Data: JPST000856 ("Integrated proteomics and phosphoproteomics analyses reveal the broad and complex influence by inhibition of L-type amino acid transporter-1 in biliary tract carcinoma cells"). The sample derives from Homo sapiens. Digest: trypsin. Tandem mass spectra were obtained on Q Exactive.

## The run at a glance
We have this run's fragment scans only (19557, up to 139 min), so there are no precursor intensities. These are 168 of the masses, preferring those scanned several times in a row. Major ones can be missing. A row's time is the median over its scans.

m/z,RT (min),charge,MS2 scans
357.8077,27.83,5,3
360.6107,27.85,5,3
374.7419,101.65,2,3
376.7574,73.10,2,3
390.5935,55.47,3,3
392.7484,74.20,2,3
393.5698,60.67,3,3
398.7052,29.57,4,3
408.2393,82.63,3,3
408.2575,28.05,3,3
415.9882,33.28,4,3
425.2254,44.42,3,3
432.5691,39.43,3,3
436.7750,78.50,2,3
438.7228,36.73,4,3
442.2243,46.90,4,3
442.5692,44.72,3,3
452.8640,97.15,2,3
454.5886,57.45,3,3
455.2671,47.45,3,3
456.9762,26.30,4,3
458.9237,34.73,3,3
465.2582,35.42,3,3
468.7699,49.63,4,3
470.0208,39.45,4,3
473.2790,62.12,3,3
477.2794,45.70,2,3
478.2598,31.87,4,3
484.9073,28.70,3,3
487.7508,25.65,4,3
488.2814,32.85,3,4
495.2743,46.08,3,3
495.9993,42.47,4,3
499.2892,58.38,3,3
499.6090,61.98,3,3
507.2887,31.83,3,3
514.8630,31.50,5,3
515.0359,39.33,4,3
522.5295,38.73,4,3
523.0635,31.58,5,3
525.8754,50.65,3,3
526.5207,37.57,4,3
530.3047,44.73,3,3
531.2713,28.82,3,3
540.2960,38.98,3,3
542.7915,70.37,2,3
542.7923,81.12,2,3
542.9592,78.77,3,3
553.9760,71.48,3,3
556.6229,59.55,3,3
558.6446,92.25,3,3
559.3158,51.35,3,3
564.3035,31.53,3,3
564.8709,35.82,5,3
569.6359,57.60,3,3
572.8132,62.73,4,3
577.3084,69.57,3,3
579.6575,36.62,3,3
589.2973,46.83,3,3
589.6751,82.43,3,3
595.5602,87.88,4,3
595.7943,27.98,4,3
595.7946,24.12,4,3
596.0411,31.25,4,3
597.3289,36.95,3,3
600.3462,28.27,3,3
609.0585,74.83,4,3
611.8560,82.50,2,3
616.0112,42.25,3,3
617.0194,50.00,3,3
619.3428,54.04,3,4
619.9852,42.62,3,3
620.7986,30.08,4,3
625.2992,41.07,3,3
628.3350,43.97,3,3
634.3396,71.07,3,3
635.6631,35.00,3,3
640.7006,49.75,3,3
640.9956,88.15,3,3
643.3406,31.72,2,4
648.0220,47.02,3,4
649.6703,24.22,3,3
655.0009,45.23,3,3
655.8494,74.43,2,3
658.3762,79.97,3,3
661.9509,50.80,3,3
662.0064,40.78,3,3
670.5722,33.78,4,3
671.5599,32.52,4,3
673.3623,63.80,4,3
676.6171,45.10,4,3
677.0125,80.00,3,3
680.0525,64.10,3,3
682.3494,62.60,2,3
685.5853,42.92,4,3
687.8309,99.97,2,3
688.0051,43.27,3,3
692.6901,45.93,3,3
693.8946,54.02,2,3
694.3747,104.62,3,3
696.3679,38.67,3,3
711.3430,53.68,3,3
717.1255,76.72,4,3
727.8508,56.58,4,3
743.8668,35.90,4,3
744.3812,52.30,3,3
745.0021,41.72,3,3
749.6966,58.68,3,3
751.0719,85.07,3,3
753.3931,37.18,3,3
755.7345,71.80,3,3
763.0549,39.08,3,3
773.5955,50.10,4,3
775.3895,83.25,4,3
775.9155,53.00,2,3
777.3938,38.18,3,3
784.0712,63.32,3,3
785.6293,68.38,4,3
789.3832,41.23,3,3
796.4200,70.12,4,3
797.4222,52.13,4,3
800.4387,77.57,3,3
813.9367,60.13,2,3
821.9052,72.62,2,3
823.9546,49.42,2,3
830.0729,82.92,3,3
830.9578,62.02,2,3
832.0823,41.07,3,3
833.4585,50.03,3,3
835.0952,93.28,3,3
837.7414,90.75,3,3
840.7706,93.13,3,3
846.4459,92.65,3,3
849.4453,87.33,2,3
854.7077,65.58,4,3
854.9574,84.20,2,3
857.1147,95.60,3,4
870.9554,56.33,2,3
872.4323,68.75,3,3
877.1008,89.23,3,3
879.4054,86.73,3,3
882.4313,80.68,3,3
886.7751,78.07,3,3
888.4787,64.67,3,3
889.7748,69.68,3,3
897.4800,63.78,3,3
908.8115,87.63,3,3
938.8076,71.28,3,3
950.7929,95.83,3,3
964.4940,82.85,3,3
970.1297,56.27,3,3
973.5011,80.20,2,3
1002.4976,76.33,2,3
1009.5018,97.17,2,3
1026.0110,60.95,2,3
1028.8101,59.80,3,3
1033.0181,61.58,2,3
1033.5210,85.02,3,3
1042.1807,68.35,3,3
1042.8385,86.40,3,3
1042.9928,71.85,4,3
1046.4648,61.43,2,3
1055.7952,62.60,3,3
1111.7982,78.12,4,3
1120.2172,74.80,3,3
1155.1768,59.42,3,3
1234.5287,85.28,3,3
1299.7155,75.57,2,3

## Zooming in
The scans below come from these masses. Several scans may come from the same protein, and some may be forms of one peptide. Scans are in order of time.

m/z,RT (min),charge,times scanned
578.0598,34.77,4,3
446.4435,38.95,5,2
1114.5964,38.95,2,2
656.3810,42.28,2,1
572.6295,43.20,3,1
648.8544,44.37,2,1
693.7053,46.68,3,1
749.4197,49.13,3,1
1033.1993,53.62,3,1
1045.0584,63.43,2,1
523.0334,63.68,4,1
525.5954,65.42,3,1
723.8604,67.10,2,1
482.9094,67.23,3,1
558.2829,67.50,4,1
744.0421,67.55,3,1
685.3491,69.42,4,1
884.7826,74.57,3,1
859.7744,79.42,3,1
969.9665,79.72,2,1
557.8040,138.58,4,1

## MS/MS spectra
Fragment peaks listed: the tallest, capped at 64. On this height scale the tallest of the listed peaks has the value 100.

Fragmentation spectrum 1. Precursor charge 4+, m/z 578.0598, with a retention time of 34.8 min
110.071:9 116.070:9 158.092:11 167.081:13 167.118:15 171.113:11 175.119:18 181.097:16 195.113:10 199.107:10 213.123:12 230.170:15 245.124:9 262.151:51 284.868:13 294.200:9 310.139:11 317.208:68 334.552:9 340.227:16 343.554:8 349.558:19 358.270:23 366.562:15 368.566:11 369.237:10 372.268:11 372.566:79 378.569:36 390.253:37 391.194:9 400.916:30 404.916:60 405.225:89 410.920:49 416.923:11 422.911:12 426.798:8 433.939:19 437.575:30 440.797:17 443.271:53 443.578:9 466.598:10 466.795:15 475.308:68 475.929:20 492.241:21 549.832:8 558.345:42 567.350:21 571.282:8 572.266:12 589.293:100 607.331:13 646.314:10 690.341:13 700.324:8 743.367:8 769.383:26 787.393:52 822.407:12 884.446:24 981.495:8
Interpretation: (tmt)-RK(tmt)HS(ph)PSPPPPTPTESR (prob. 0.98)
Source protein: SWI/SNF complex subunit SMARCC1 (SMARCC1, Q92922)
Fragment ions: y1 (175.119) | y2 (262.151) | y3 (391.194) | y4 (492.241) | y5 (589.293) | y6 (690.341) | y7 (787.393) | y8 (884.446) | y9 (981.495) | b2 2+ (372.268) | b3 2+ (440.797) | b3 3+ (294.200) | b7 3+ (443.578) | b8 3+ (475.929) | y1-NH3 (158.092) | y2-NH3 (245.124) | y5-H2O (571.282) | y5-NH3 (572.266) | y7-H2O (769.383) | b4-H3PO4 2+ (475.308) | b6-H3PO4 2+ (567.350) | b6-H2O 2+ (607.331) | immonium H (110.071) | whole tag (230.170)

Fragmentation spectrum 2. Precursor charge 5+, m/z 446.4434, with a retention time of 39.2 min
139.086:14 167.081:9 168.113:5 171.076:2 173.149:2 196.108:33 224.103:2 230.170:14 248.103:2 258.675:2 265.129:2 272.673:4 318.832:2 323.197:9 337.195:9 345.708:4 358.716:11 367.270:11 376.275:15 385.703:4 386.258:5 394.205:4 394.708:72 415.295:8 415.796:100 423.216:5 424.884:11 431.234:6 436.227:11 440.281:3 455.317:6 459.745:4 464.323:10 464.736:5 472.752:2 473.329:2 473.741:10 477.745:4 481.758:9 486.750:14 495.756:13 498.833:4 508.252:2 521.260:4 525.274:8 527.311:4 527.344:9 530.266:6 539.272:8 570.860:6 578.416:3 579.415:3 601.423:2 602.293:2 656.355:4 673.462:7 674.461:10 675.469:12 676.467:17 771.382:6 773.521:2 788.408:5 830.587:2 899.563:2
Interpretation: (tmt)-RASEDTTSGS(ph)PPK(tmt)K(tmt) (prob. 0.95)
Source protein: Apoptosis inhibitor 5 (API5, Q9BZZ5)
Fragment ions: y1 (376.275) | y2 2+ (367.270) | y3 (830.587) | y3 2+ (415.796) | y4 2+ (464.323) | b3 2+ (272.673) | b4 2+ (337.195) | b5 (788.408) | b5 2+ (394.708) | b7 2+ (495.756) | b8 2+ (539.272) | y5-H3PO4 2+ (498.833) | y6-H3PO4 2+ (527.344) | y7-H3PO4 2+ (570.860) | b2-NH3 (440.281) | b3-NH3 (527.311) | b4-NH3 (656.355) | b5-NH3 (771.382) | b5-H2O 2+ (385.703) | b6-H2O 2+ (436.227) | b7-H2O 2+ (486.750) | b8-H2O 2+ (530.266) | b10-H3PO4 2+ (602.293) | int. PK(tmt) (455.317) | whole tag (230.170)

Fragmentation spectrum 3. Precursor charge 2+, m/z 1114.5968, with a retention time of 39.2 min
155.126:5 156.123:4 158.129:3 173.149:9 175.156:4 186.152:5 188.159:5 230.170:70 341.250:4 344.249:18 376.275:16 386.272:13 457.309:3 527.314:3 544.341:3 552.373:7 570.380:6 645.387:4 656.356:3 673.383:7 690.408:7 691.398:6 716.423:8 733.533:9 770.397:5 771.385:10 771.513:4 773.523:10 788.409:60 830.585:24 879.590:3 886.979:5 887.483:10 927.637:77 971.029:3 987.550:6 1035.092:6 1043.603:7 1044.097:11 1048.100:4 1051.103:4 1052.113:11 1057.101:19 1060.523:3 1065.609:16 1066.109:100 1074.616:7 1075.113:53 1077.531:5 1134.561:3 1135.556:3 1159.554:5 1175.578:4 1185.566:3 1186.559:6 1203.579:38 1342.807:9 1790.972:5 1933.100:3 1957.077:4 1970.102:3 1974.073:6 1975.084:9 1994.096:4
The same neutral mass as scan 2, at another charge and at about the same time. The peaks in common include scan 2's b5, y1 and y3.
Interpretation: (tmt)-RASEDTTSGS(ph)PPK(tmt)K(tmt) (prob. 0.99)
Source protein: Apoptosis inhibitor 5 (API5, Q9BZZ5)
Fragment ions: y1 (376.275) | y2 (733.533) | y3 (830.585) | y4 (927.637) | b1 (386.272) | b2 (457.309) | b3 (544.341) | b4 (673.383) | b5 (788.409) | b8 (1077.531) | b9 (1134.561) | y9-H3PO4 (1342.807) | b3-NH3 (527.314) | b4-NH3 (656.356) | b5-H2O (770.397) | b5-NH3 (771.385) | b10-H3PO4 (1203.579) | a4 (645.387) | precursor-H3PO4 2+ (1065.609) | int. PPK(tmt) (552.373) | whole tag (230.170) | b9 isotope (1135.556)

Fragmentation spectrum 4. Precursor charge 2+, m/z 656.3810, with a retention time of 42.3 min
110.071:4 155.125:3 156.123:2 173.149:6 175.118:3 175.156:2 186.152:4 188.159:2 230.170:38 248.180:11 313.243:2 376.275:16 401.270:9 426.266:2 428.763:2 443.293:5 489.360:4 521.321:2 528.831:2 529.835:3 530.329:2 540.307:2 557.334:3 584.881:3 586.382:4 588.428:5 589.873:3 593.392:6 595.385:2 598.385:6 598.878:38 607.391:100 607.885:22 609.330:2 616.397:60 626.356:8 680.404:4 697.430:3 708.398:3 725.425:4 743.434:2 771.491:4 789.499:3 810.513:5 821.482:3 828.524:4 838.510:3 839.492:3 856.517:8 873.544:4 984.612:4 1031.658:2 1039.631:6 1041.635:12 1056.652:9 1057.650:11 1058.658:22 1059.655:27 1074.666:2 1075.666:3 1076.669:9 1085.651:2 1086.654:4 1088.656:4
Interpretation: (tmt)-GRGGS(ph)VIK(tmt) (prob. 0.99)
Source protein: Sprouty-related, EVH1 domain-containing protein 2 (SPRED2, Q7Z698)
Fragment ions: y1 (376.275) | y2 (489.360) | y3 (588.428) | b2 (443.293) | b4 (557.334) | y6-H3PO4 (771.491) | b2-NH3 (426.266) | b4-NH3 (540.307) | b5-H3PO4 (626.356) | b6-H3PO4 (725.425) | b7-H3PO4 (838.510) | precursor-H3PO4 2+ (607.391) | whole tag (230.170)

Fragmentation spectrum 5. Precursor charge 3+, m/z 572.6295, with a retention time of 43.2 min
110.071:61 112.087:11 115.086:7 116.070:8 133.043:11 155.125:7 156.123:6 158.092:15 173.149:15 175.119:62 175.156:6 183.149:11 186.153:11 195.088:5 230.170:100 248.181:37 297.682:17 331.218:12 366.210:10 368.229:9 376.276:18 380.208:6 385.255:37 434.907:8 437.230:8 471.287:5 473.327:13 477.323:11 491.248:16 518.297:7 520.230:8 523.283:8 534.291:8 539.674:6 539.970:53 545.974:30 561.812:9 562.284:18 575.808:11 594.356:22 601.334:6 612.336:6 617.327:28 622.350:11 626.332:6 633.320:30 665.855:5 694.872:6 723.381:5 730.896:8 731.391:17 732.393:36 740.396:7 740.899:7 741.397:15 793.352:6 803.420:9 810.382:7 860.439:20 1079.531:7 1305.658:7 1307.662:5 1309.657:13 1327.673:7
Interpretation: (tmt)-TC(cam)AAC(cam)K(tmt)T(ph)PIR (prob. 0.99)
Source protein: PDZ and LIM domain protein 7 (PDLIM7, Q9NR12)
Fragment ions: y1 (175.119) | y3 (385.255) | b1 (331.218) | b2 (491.248) | b3 (562.284) | b4 (633.320) | b5 (793.352) | b6 2+ (575.808) | y1-NH3 (158.092) | y3-NH3 (368.229) | b7-H3PO4 2+ (617.327) | b8-H3PO4 2+ (665.855) | a3 (534.291) | precursor-H3PO4 3+ (539.970) | immonium R-NH3 (112.087) | immonium C(cam) (133.043) | whole tag (230.170)

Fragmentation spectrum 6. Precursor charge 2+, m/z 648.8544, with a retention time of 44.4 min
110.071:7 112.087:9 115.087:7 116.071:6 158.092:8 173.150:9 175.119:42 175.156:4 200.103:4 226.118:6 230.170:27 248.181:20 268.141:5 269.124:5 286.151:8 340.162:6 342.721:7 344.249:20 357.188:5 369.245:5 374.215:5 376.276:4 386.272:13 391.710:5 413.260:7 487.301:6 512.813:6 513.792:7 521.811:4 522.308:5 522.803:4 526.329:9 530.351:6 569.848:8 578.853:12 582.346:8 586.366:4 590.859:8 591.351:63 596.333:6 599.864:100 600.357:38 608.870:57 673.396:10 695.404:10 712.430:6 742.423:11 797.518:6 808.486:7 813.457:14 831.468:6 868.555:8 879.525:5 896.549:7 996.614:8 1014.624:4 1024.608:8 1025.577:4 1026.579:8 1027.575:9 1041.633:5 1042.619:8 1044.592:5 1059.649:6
Interpretation: (tmt)-RAS(ph)SVLAQR (prob. 0.90); else (tmt)-RASS(ph)VLAQR (prob. 0.10)
The doubt is over which residue is modified.
Source protein: Etoposide-induced protein 2.4 homolog (EI24, O14681)
Fragment ions for the leading candidate: y1 (175.119) | y3 (374.215) | y4 (487.301) | y5 (586.366) | y6 (673.396) | b1 (386.272) | y1-NH3 (158.092) | y2-NH3 (286.151) | y3-NH3 (357.188) | y7-H3PO4 (742.423) | y8-H3PO4 (813.457) | b3-H3PO4 (526.329) | b5-H3PO4 (712.430) | b6-H3PO4 2+ (413.260) | b7-H3PO4 (896.549) | b8-H3PO4 (1024.608) | b8-H3PO4 2+ (512.813) | precursor-H3PO4 2+ (599.864) | immonium R-NH3 (112.087) | whole tag (230.170)

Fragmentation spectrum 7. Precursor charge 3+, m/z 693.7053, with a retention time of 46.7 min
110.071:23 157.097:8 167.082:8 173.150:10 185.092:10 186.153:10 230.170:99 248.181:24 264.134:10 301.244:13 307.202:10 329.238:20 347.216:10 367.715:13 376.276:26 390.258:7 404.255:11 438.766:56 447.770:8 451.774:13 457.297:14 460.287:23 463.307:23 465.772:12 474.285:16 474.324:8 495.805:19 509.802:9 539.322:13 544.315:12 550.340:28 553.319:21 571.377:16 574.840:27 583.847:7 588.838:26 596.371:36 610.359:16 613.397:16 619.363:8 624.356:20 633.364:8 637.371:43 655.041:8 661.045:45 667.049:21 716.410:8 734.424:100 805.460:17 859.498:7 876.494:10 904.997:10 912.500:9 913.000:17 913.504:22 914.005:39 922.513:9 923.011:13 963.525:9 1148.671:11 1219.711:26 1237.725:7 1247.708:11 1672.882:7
Interpretation: (tmt)-VQRPPS(ph)AASAAPSSSK(tmt) (prob. 0.99)
Source protein: Nucleoporin NUP188 (NUP188, Q5SRE5)
Fragment ions: y1 (376.276) | y2 (463.307) | y3 (550.340) | y4 (637.371) | y5 (734.424) | y5 2+ (367.715) | y6 (805.460) | y7 (876.494) | y8 (963.525) | b1 (329.238) | b2 (457.297) | b3 (613.397) | b3 2+ (307.202) | b5 2+ (404.255) | y4-H2O (619.363) | y5-H2O (716.410) | b3-NH3 (596.371) | b4-NH3 2+ (347.216) | b6-H3PO4 2+ (438.766) | b7-H3PO4 2+ (474.285) | b8-H3PO4 2+ (509.802) | b9-H3PO4 2+ (553.319) | b10-H3PO4 2+ (588.838) | b11-H3PO4 (1247.708) | b11-H3PO4 2+ (624.356) | a1 (301.244) | precursor-H3PO4 3+ (661.045) | int. PS-CO (157.097) | int. PS-H2O (167.082) | int. PS (185.092) | whole tag (230.170)

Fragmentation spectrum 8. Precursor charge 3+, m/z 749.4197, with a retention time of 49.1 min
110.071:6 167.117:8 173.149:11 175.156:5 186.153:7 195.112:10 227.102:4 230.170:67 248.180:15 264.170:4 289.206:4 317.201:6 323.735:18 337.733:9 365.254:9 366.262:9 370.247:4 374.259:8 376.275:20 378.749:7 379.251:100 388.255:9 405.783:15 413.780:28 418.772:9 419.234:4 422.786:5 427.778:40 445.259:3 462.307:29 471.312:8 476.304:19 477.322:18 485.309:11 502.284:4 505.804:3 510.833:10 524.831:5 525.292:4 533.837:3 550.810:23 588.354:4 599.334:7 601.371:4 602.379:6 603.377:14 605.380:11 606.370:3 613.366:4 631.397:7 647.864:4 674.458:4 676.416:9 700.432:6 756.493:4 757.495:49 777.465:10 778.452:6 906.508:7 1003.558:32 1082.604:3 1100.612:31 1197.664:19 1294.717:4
Interpretation: (tmt)-SK(tmt)T(ph)PPPPPQTAQTK(tmt) selected as M+1 (prob. 0.99)
Source protein: Adenomatous polyposis coli protein (APC, P25054)
Fragment ions: y1 (376.275) | y2 (477.322) | y3 (605.380) | y4 (676.416) | y5 (777.465) | b1 (317.201) | b2 (674.458) | b2 2+ (337.733) | b5 2+ (525.292) | y3-NH3 (588.354) | y8-NH3 (1082.604) | b3-H3PO4 (757.495) | b3-H3PO4 2+ (379.251) | b3-H2O 2+ (419.234) | b4-H3PO4 2+ (427.778) | b5-H3PO4 2+ (476.304) | b6-H3PO4 2+ (524.831) | a1 (289.206) | whole tag (230.170)

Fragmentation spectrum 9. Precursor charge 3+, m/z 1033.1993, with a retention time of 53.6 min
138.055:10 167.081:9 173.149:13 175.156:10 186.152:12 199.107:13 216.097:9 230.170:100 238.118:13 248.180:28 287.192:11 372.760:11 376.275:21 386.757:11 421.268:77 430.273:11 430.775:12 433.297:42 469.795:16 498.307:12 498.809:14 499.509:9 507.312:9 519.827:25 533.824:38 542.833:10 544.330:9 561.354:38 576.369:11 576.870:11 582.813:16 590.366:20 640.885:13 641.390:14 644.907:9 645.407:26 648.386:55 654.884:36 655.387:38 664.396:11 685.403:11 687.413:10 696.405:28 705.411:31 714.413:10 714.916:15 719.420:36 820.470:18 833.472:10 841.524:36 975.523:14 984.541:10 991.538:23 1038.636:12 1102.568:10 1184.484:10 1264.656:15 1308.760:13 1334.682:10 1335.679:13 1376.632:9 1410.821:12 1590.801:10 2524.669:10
Interpretation: (tmt)-GQK(tmt)S(ph)PGALETPSAAGSQGNTASQGK(tmt) selected as M+1 (prob. 0.99)
Source protein: PALM2-AKAP2 fusion protein (PALM2AKAP2, Q9Y2D5)
Fragment ions: y1 (376.275) | y2 (433.297) | y3 (561.354) | y4 (648.386) | y5 (719.420) | y6 (820.470) | y8 (991.538) | y12 (1334.682) | b1 (287.192) | b3 2+ (386.757) | b7 2+ (582.813) | y3-NH3 (544.330) | y9-NH3 (1102.568) | b4-H3PO4 (841.524) | b4-H3PO4 2+ (421.268) | b5-H3PO4 2+ (469.795) | b6-H3PO4 2+ (498.307) | b7-H3PO4 2+ (533.824) | b8-H3PO4 2+ (590.366) | b9-H3PO4 (1308.760) | b9-H3PO4 2+ (654.884) | b10-H3PO4 2+ (705.411) | int. TP (199.107) | int. SQ (216.097) | whole tag (230.170) | b6-H3PO4 2+ isotope (498.809) | b9-H3PO4 2+ isotope (655.387) | y12 isotope (1335.679)

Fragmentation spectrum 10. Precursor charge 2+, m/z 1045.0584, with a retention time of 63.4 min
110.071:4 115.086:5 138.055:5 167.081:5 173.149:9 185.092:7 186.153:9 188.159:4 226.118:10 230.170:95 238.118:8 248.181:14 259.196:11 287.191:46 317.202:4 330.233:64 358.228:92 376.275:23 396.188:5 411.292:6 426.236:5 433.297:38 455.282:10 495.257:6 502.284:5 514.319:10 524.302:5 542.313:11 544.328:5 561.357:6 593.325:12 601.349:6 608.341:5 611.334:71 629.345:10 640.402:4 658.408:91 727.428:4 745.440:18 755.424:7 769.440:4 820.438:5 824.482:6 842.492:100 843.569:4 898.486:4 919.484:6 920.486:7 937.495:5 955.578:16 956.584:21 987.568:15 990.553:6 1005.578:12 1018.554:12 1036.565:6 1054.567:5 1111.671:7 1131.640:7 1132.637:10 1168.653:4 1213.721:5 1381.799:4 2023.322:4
Interpretation: (tmt)-GAPSS(ph)PATGVLPSPQGK(tmt) (prob. 0.55); else (tmt)-GAPSSPAT(ph)GVLPSPQGK(tmt) (prob. 0.45)
The doubt is over which residue is modified.
Source protein: Nucleoporin NUP188 (NUP188, Q5SRE5)
Fragment ions for the leading candidate: y1 (376.275) | y2 (433.297) | y3 (561.357) | y4 (658.408) | y5 (745.440) | y6 (842.492) | y7 (955.578) | y9 (1111.671) | b1 (287.191) | b2 (358.228) | b3 (455.282) | b4 (542.313) | y3-NH3 (544.328) | y4-H2O (640.402) | y5-H2O (727.428) | y6-H2O (824.482) | b4-H2O (524.302) | b5-H3PO4 (611.334) | b9-H3PO4 (937.495) | a1 (259.196) | a2 (330.233) | a4 (514.319) | int. PS-H2O (167.081) | int. PS (185.092) | int. PQ (226.118) | int. PATGV (426.236) | whole tag (230.170)

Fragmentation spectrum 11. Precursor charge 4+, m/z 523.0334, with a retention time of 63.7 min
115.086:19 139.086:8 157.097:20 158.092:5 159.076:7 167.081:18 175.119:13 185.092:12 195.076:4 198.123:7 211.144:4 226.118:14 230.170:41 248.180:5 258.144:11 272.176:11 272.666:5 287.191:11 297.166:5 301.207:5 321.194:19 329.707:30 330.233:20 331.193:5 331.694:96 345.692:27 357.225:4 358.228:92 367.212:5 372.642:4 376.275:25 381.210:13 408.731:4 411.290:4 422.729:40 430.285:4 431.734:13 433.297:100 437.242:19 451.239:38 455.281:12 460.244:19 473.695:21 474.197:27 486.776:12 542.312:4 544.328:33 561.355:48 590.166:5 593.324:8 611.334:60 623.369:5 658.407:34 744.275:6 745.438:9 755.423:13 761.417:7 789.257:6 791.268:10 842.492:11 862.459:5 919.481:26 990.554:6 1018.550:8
Interpretation: (tmt)-GAPSS(ph)PATGVLPSPQGK(tmt) (prob. 0.95)
Source protein: Nucleoporin NUP188 (NUP188, Q5SRE5)
Fragment ions: y1 (376.275) | y2 (433.297) | y3 (561.355) | y4 (658.407) | y4 2+ (329.707) | y5 (745.438) | y6 (842.492) | b1 (287.191) | b2 (358.228) | b3 (455.281) | b4 (542.312) | y3-NH3 (544.328) | y3-NH3 2+ (272.666) | y4-NH3 2+ (321.194) | b5-H3PO4 (611.334) | a2 (330.233) | int. GV (157.097) | int. TG (159.076) | int. PS-H2O (167.081) | int. PS (185.092) | int. PQ-CO (198.123) | int. LP (211.144) | int. PQ (226.118) | int. TGV (258.144) | whole tag (230.170)

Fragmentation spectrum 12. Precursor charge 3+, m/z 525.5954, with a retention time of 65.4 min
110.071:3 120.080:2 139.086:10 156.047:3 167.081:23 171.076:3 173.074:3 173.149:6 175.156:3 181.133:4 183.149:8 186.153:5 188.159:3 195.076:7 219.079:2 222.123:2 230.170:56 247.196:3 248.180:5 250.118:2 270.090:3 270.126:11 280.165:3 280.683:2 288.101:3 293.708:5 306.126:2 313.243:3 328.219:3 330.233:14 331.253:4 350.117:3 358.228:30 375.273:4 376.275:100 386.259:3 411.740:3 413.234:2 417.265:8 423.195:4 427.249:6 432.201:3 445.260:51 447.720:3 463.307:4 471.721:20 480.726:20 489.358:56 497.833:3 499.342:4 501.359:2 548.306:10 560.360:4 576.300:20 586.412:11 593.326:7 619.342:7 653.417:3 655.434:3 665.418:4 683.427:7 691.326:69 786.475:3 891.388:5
Interpretation: (tmt)-QSMDMS(ph)PIK(tmt) (prob. 0.99)
Source protein: ATP-dependent RNA helicase DHX8 (DHX8, Q14562)
Fragment ions: y1 (376.275) | y2 (489.358) | y3 (586.412) | y3 2+ (293.708) | b1 (358.228) | b2 (445.260) | b3 (576.300) | b4 (691.326) | y4-H3PO4 (655.434) | y4-H3PO4 2+ (328.219) | y5-H3PO4 (786.475) | b2-H2O (427.249) | b6-H3PO4 (891.388) | a1 (330.233) | a2 (417.265) | a3 (548.306) | int. SM (219.079) | whole tag (230.170)

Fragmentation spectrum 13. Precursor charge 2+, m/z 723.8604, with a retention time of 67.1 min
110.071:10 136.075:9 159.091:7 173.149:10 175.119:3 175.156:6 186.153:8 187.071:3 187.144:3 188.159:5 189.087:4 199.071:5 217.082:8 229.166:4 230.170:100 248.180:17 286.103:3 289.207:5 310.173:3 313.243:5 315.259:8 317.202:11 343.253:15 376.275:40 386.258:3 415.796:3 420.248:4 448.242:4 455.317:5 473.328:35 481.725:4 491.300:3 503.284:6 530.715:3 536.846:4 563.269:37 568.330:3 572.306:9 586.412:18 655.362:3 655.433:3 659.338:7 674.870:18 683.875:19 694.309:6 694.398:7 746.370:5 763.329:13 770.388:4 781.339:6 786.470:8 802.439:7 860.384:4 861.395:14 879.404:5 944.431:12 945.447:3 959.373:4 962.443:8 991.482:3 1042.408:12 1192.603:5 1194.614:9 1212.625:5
Relative to scan 12, this peptide measures about 128.06 Da lighter. Recurring here: that scan's y1 and y3. Shifted by that mass: that scan's b2 to 317.202 (b1 here), b3 to 448.242 (b2 here), b4 to 563.269 (b3 here).
Interpretation: (tmt)-SMDMS(ph)PIK(tmt) (prob. 0.95)
Source protein: ATP-dependent RNA helicase DHX8 (DHX8, Q14562)
Fragment ions: y1 (376.275) | y3 (586.412) | b1 (317.202) | b2 (448.242) | b3 (563.269) | b4 (694.309) | y4-H3PO4 (655.433) | y5-H3PO4 (786.470) | b5-H3PO4 (763.329) | b6-H3PO4 (860.384) | a1 (289.207) | a2 (420.248) | precursor-H3PO4 2+ (674.870) | whole tag (230.170)

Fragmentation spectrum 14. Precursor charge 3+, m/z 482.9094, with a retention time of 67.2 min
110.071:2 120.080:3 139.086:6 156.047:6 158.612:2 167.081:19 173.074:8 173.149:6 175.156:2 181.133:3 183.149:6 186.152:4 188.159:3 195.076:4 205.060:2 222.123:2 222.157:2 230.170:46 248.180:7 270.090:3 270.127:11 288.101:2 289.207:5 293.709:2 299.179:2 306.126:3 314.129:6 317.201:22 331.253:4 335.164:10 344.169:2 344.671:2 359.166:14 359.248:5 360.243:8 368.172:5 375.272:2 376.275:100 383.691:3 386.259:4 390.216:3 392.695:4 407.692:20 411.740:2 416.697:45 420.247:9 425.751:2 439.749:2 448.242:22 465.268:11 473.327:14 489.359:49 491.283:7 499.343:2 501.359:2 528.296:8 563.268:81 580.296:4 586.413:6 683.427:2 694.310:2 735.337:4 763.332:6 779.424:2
The same neutral mass as scan 13, at another charge and at about the same time. The peaks in common include that scan's b1, b2, b3, b4, y1 and y3.
Interpretation: (tmt)-SMDMS(ph)PIK(tmt) (prob. 0.99)
Source protein: ATP-dependent RNA helicase DHX8 (DHX8, Q14562)
Fragment ions: y1 (376.275) | y2 (489.359) | y3 (586.413) | y3 2+ (293.709) | b1 (317.201) | b2 (448.242) | b3 (563.268) | b4 (694.310) | y1-NH3 (359.248) | b5-H3PO4 (763.332) | a1 (289.207) | a2 (420.247) | whole tag (230.170)

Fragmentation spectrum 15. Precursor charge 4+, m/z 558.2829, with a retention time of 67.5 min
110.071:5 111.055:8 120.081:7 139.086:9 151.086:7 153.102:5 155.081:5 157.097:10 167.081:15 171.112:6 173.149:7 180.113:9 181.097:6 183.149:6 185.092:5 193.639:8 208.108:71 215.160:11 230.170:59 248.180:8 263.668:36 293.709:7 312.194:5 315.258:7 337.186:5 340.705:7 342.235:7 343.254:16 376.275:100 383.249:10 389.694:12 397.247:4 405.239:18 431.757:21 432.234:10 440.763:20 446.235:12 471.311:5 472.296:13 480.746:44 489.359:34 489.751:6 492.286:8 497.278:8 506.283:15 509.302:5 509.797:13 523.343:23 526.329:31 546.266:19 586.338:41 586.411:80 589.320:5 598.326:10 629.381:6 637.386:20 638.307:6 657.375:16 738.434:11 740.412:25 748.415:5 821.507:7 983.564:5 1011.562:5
Interpretation: (tmt)-RAS(ph)PGLSMPSSS(ph)PPIK(tmt) (prob. 0.60); else (tmt)-RAS(ph)PGLSMPS(ph)SSPPIK(tmt) (prob. 0.20); else (tmt)-RAS(ph)PGLSMPSS(ph)SPPIK(tmt) (prob. 0.15)
The doubt is over which residue is modified.
Source protein: Krueppel-like factor 3 (KLF3, P57682)
Fragment ions for the leading candidate: y1 (376.275) | y2 (489.359) | y3 (586.411) | y3 2+ (293.709) | y4 2+ (342.235) | b1 2+ (193.639) | b5 2+ (389.694) | b6 2+ (446.235) | b7 2+ (489.751) | b3-H3PO4 (526.329) | b3-H3PO4 2+ (263.668) | b4-H3PO4 2+ (312.194) | b5-H3PO4 2+ (340.705) | b6-H3PO4 2+ (397.247) | b7-H3PO4 2+ (440.763) | b7-H2O 2+ (480.746) | b8-H3PO4 (1011.562) | b8-H3PO4 2+ (506.283) | b8-H2O 2+ (546.266) | b10-H3PO4 2+ (598.326) | b10-H2O 2+ (638.307) | int. PG (155.081) | int. PS-CO (157.097) | int. PS-H2O (167.081) | int. GL (171.112) | int. PS (185.092) | whole tag (230.170)

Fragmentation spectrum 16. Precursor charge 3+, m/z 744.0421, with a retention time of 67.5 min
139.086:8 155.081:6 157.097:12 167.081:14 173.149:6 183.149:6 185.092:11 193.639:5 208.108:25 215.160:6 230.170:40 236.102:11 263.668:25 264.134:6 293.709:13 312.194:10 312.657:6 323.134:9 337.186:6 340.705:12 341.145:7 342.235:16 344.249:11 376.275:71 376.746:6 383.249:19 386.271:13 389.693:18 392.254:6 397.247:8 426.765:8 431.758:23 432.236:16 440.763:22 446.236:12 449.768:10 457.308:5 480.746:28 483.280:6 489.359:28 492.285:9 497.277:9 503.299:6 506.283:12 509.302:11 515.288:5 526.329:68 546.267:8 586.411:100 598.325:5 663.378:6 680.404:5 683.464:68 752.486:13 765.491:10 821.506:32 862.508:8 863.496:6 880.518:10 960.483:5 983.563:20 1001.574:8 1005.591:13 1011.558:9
Interpretation: (tmt)-RAS(ph)PGLSMPSSS(ph)PPIK(tmt) (prob. 0.95)
Source protein: Krueppel-like factor 3 (KLF3, P57682)
Fragment ions: y1 (376.275) | y2 (489.359) | y3 (586.411) | y3 2+ (293.709) | y4 (683.464) | y4 2+ (342.235) | b1 (386.271) | b1 2+ (193.639) | b2 (457.308) | b3 2+ (312.657) | b5 2+ (389.693) | b6 2+ (446.236) | y5-H3PO4 (752.486) | y5-H3PO4 2+ (376.746) | b3-H3PO4 (526.329) | b3-H3PO4 2+ (263.668) | b4-H3PO4 2+ (312.194) | b5-H3PO4 (680.404) | b5-H3PO4 2+ (340.705) | b6-H3PO4 2+ (397.247) | b7-H3PO4 (880.518) | b7-H2O (960.483) | b7-H3PO4 2+ (440.763) | b7-H2O 2+ (480.746) | b8-H3PO4 (1011.558) | b8-H3PO4 2+ (506.283) | b8-H2O 2+ (546.267) | b10-H3PO4 2+ (598.325) | int. PG (155.081) | int. PS-CO (157.097) | int. PS-H2O (167.081) | int. PS (185.092) | whole tag (230.170)

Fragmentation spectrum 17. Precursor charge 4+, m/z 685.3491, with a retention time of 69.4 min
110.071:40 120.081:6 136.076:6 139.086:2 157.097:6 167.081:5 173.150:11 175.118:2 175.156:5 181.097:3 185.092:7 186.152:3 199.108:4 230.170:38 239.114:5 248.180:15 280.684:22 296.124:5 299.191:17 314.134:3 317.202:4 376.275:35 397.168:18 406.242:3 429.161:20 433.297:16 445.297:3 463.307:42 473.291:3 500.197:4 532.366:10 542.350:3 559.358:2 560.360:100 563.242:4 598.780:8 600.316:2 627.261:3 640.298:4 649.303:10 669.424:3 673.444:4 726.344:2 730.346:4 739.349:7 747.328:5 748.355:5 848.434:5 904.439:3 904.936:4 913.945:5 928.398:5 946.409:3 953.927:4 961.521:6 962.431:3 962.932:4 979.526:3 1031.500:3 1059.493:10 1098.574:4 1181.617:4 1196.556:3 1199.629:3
Interpretation: (tmt)-S(ph)PSTTYLHTPTPSEDAAIPSK(tmt) (prob. 0.95)
Source protein: Chromatin assembly factor 1 subunit A (CHAF1A, Q13111)
Fragment ions: y1 (376.275) | y2 (463.307) | y3 (560.360) | y3 2+ (280.684) | y4 (673.444) | b1 (397.168) | b6 (946.409) | b7 (1059.493) | b8 (1196.556) | b8 2+ (598.780) | b9 2+ (649.303) | b11 2+ (748.355) | b15 2+ (962.431) | y2-H2O (445.297) | y3-H2O (542.350) | b3-H2O (563.242) | b6-H3PO4 (848.434) | b6-H2O (928.398) | b7-H3PO4 (961.521) | b8-H3PO4 (1098.574) | b9-H3PO4 (1199.629) | b9-H3PO4 2+ (600.316) | b9-H2O 2+ (640.298) | b11-H2O 2+ (739.349) | a7 (1031.500) | int. PS-CO (157.097) | int. PS-H2O (167.081) | int. TP-H2O (181.097) | int. PS (185.092) | int. TP (199.108) | int. HT (239.114) | int. PSE-H2O (296.124) | int. PSE (314.134) | int. PSED (429.161) | int. PSEDA (500.197) | int. PTPSED (627.261) | immonium H (110.071) | immonium Y (136.076) | whole tag (230.170) | b15 2+ isotope (962.932)

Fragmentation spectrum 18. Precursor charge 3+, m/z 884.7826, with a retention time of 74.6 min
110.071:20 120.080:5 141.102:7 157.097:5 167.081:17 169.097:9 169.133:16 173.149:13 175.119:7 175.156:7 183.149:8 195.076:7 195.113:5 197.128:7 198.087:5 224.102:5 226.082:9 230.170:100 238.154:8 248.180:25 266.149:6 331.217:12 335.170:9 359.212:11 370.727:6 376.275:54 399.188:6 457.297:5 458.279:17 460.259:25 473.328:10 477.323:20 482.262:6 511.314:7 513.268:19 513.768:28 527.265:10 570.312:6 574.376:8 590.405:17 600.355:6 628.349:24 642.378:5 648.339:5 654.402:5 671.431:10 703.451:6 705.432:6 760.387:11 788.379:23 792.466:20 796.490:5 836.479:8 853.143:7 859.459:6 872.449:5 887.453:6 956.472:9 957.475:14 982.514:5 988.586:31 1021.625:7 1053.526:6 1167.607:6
Interpretation: (tmt)-TEPAC(cam)VS(ph)PIQNSAPVSDLTK(tmt) (prob. 0.98)
Source protein: Zinc finger protein basonuclin-2 (BNC2, Q6ZN30)
Fragment ions: y1 (376.275) | y2 (477.323) | y3 (590.405) | y4 (705.432) | y5 (792.466) | y7 (988.586) | b1 (331.217) | b2 (460.259) | b4 (628.349) | b5 (788.379) | b6 (887.453) | b7-H3PO4 (956.472) | b8-H3PO4 (1053.526) | a4 (600.355) | a5 (760.387) | a6 (859.459) | int. PVSD (399.188) | whole tag (230.170)

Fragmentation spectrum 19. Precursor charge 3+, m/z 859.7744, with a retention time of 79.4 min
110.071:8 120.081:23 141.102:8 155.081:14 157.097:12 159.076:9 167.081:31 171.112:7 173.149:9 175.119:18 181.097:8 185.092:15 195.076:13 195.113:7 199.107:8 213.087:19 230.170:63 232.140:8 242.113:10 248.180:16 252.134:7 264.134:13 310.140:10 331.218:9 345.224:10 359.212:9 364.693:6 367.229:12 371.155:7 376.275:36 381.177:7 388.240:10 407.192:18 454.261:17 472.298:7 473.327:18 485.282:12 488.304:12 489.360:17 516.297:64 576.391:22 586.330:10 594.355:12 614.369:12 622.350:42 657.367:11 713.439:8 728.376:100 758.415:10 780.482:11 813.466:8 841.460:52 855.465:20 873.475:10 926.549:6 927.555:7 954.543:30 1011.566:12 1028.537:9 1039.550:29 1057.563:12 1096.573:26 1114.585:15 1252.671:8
Interpretation: (tmt)-TGQPDLLGTGTLGPSPTATGT(ph)LGR (prob. 0.85); else (tmt)-TGQPDLLGTGTLGPSPTAT(ph)GTLGR (prob. 0.05)
The doubt is over which residue is modified.
Source protein: Protein eva-1 homolog B (EVA1B, Q9NVM1)
Fragment ions for the leading candidate: y1 (175.119) | y2 (232.140) | y3 (345.224) | b1 (331.218) | b2 (388.240) | b3 (516.297) | b5 (728.376) | b6 (841.460) | b7 (954.543) | b8 (1011.566) | y5-H3PO4 (485.282) | y6-H3PO4 (586.330) | y7-H3PO4 (657.367) | y8-H3PO4 (758.415) | y9-H3PO4 (855.465) | y11-H3PO4 (1039.550) | y12-H3PO4 (1096.573) | b11-H2O (1252.671) | a3 (488.304) | a6 (813.466) | a7 (926.549) | int. GP (155.081) | int. PS-CO (157.097) | int. GT (159.076) | int. PS-H2O (167.081) | int. LG (171.112) | int. PT-H2O (181.097) | int. PS (185.092) | int. PT (199.107) | int. PD (213.087) | int. GPS (242.113) | whole tag (230.170) | a7 isotope (927.555)

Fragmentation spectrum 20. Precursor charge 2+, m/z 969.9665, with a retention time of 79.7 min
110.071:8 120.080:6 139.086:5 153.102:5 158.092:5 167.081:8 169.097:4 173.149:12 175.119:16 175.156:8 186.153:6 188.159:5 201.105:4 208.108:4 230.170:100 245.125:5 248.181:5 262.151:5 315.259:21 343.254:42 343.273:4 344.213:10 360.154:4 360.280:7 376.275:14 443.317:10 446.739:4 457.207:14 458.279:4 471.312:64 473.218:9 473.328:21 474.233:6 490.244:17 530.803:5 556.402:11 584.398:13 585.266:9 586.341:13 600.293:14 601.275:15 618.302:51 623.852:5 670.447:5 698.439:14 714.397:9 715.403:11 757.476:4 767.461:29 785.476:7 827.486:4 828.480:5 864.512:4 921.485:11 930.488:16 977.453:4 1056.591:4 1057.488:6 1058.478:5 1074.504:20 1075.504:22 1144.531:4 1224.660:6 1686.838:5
Interpretation: (tmt)-LQINS(ph)PPFDQPMSR (prob. 0.99)
Source protein: Cyclin-dependent kinase 17 (CDK17, Q00537)
Fragment ions: y1 (175.119) | y2 (262.151) | y4 (490.244) | y5 (618.302) | y8 (977.453) | y9 (1074.504) | b1 (343.254) | b2 (471.312) | b3 (584.398) | b4 (698.439) | y1-NH3 (158.092) | y2-NH3 (245.125) | y4-NH3 (473.218) | y5-H2O (600.293) | y5-NH3 (601.275) | b5-H3PO4 (767.461) | b6-H3PO4 (864.512) | a1 (315.259) | a2 (443.317) | a3 (556.402) | a4 (670.447) | int. PFD (360.154) | int. PPFD (457.207) | int. PPFDQ (585.266) | immonium F (120.080) | whole tag (230.170) | y9 isotope (1075.504)

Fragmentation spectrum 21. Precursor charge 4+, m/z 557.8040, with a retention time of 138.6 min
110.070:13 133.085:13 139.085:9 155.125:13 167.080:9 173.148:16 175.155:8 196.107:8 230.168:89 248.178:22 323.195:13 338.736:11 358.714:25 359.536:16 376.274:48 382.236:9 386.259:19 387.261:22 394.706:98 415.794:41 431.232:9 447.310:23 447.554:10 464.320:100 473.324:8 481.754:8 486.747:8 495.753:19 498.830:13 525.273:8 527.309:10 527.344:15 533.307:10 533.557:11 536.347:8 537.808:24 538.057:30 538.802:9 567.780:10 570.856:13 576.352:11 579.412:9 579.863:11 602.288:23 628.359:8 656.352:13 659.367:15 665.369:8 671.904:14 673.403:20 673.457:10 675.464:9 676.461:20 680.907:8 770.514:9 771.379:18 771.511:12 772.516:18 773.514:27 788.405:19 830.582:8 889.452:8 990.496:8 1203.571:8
Same neutral mass as scan 2, in a different charge state, but 99 min later. Recurring here: scan 2's b5, b5 2+, b7 2+, y1, y3, y3 2+ and y4 2+.
Interpretation: (tmt)-RASEDTTSGS(ph)PPK(tmt)K(tmt) (prob. 0.98)
Source protein: Apoptosis inhibitor 5 (API5, Q9BZZ5)
Fragment ions: y1 (376.274) | y3 (830.582) | y3 2+ (415.794) | y4 2+ (464.320) | b5 (788.405) | b5 2+ (394.706) | b6 (889.452) | b7 (990.496) | b7 2+ (495.753) | b9 2+ (567.780) | y5-H3PO4 2+ (498.830) | y6-H3PO4 2+ (527.344) | y7-H3PO4 2+ (570.856) | y9-H3PO4 2+ (671.904) | b3-NH3 (527.309) | b4-NH3 (656.352) | b5-NH3 (771.379) | b7-H2O 2+ (486.747) | b10-H3PO4 (1203.571) | b10-H3PO4 2+ (602.288) | precursor-H3PO4 4+ (533.307) | whole tag (230.168) | precursor-H3PO4 4+ isotope (533.557)

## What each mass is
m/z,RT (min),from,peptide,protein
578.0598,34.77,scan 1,(tmt)-RK(tmt)HS(ph)PSPPPPTPTESR,SMARCC1
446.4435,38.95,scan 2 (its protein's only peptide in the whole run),(tmt)-RASEDTTSGS(ph)PPK(tmt)K(tmt),API5 (rests on one peptide)
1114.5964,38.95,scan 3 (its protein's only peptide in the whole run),(tmt)-RASEDTTSGS(ph)PPK(tmt)K(tmt),API5 (rests on one peptide)
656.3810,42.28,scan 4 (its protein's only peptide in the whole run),(tmt)-GRGGS(ph)VIK(tmt),SPRED2 (rests on one peptide)
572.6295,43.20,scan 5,(tmt)-TC(cam)AAC(cam)K(tmt)T(ph)PIR,PDLIM7
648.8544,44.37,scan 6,(tmt)-RAS(ph)SVLAQR (site uncertain),EI24
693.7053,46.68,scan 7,(tmt)-VQRPPS(ph)AASAAPSSSK(tmt),NUP188
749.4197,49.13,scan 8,(tmt)-SK(tmt)T(ph)PPPPPQTAQTK(tmt) selected as M+1,APC
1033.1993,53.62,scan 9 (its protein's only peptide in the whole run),(tmt)-GQK(tmt)S(ph)PGALETPSAAGSQGNTASQGK(tmt) selected as M+1,PALM2AKAP2 (rests on one peptide)
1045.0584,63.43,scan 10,(tmt)-GAPSS(ph)PATGVLPSPQGK(tmt) (site uncertain),NUP188
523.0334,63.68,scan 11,(tmt)-GAPSS(ph)PATGVLPSPQGK(tmt),NUP188
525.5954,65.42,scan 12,(tmt)-QSMDMS(ph)PIK(tmt),DHX8
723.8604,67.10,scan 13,(tmt)-SMDMS(ph)PIK(tmt),DHX8
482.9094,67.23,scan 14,(tmt)-SMDMS(ph)PIK(tmt),DHX8
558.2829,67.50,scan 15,(tmt)-RAS(ph)PGLSMPSSS(ph)PPIK(tmt) (site uncertain),KLF3
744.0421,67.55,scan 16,(tmt)-RAS(ph)PGLSMPSSS(ph)PPIK(tmt),KLF3
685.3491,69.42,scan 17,(tmt)-S(ph)PSTTYLHTPTPSEDAAIPSK(tmt),CHAF1A
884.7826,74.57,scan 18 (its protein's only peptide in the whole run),(tmt)-TEPAC(cam)VS(ph)PIQNSAPVSDLTK(tmt),BNC2 (rests on one peptide)
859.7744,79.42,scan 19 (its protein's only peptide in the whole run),(tmt)-TGQPDLLGTGTLGPSPTATGT(ph)LGR (site uncertain),EVA1B (rests on one peptide)
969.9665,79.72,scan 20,(tmt)-LQINS(ph)PPFDQPMSR,CDK17
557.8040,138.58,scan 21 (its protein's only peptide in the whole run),(tmt)-RASEDTTSGS(ph)PPK(tmt)K(tmt),API5 (rests on one peptide)

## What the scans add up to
- Scans 7, 10 and 11: 2 peptides of Nucleoporin NUP188 (NUP188, Q5SRE5). These scans cover residues 1518-1533 and 1705-1721 of its 1749 residues.
- Scans 12, 13 and 14: 2 peptides of ATP-dependent RNA helicase DHX8 (DHX8, Q14562). These scans cover residues 455-463 of its 1220 residues.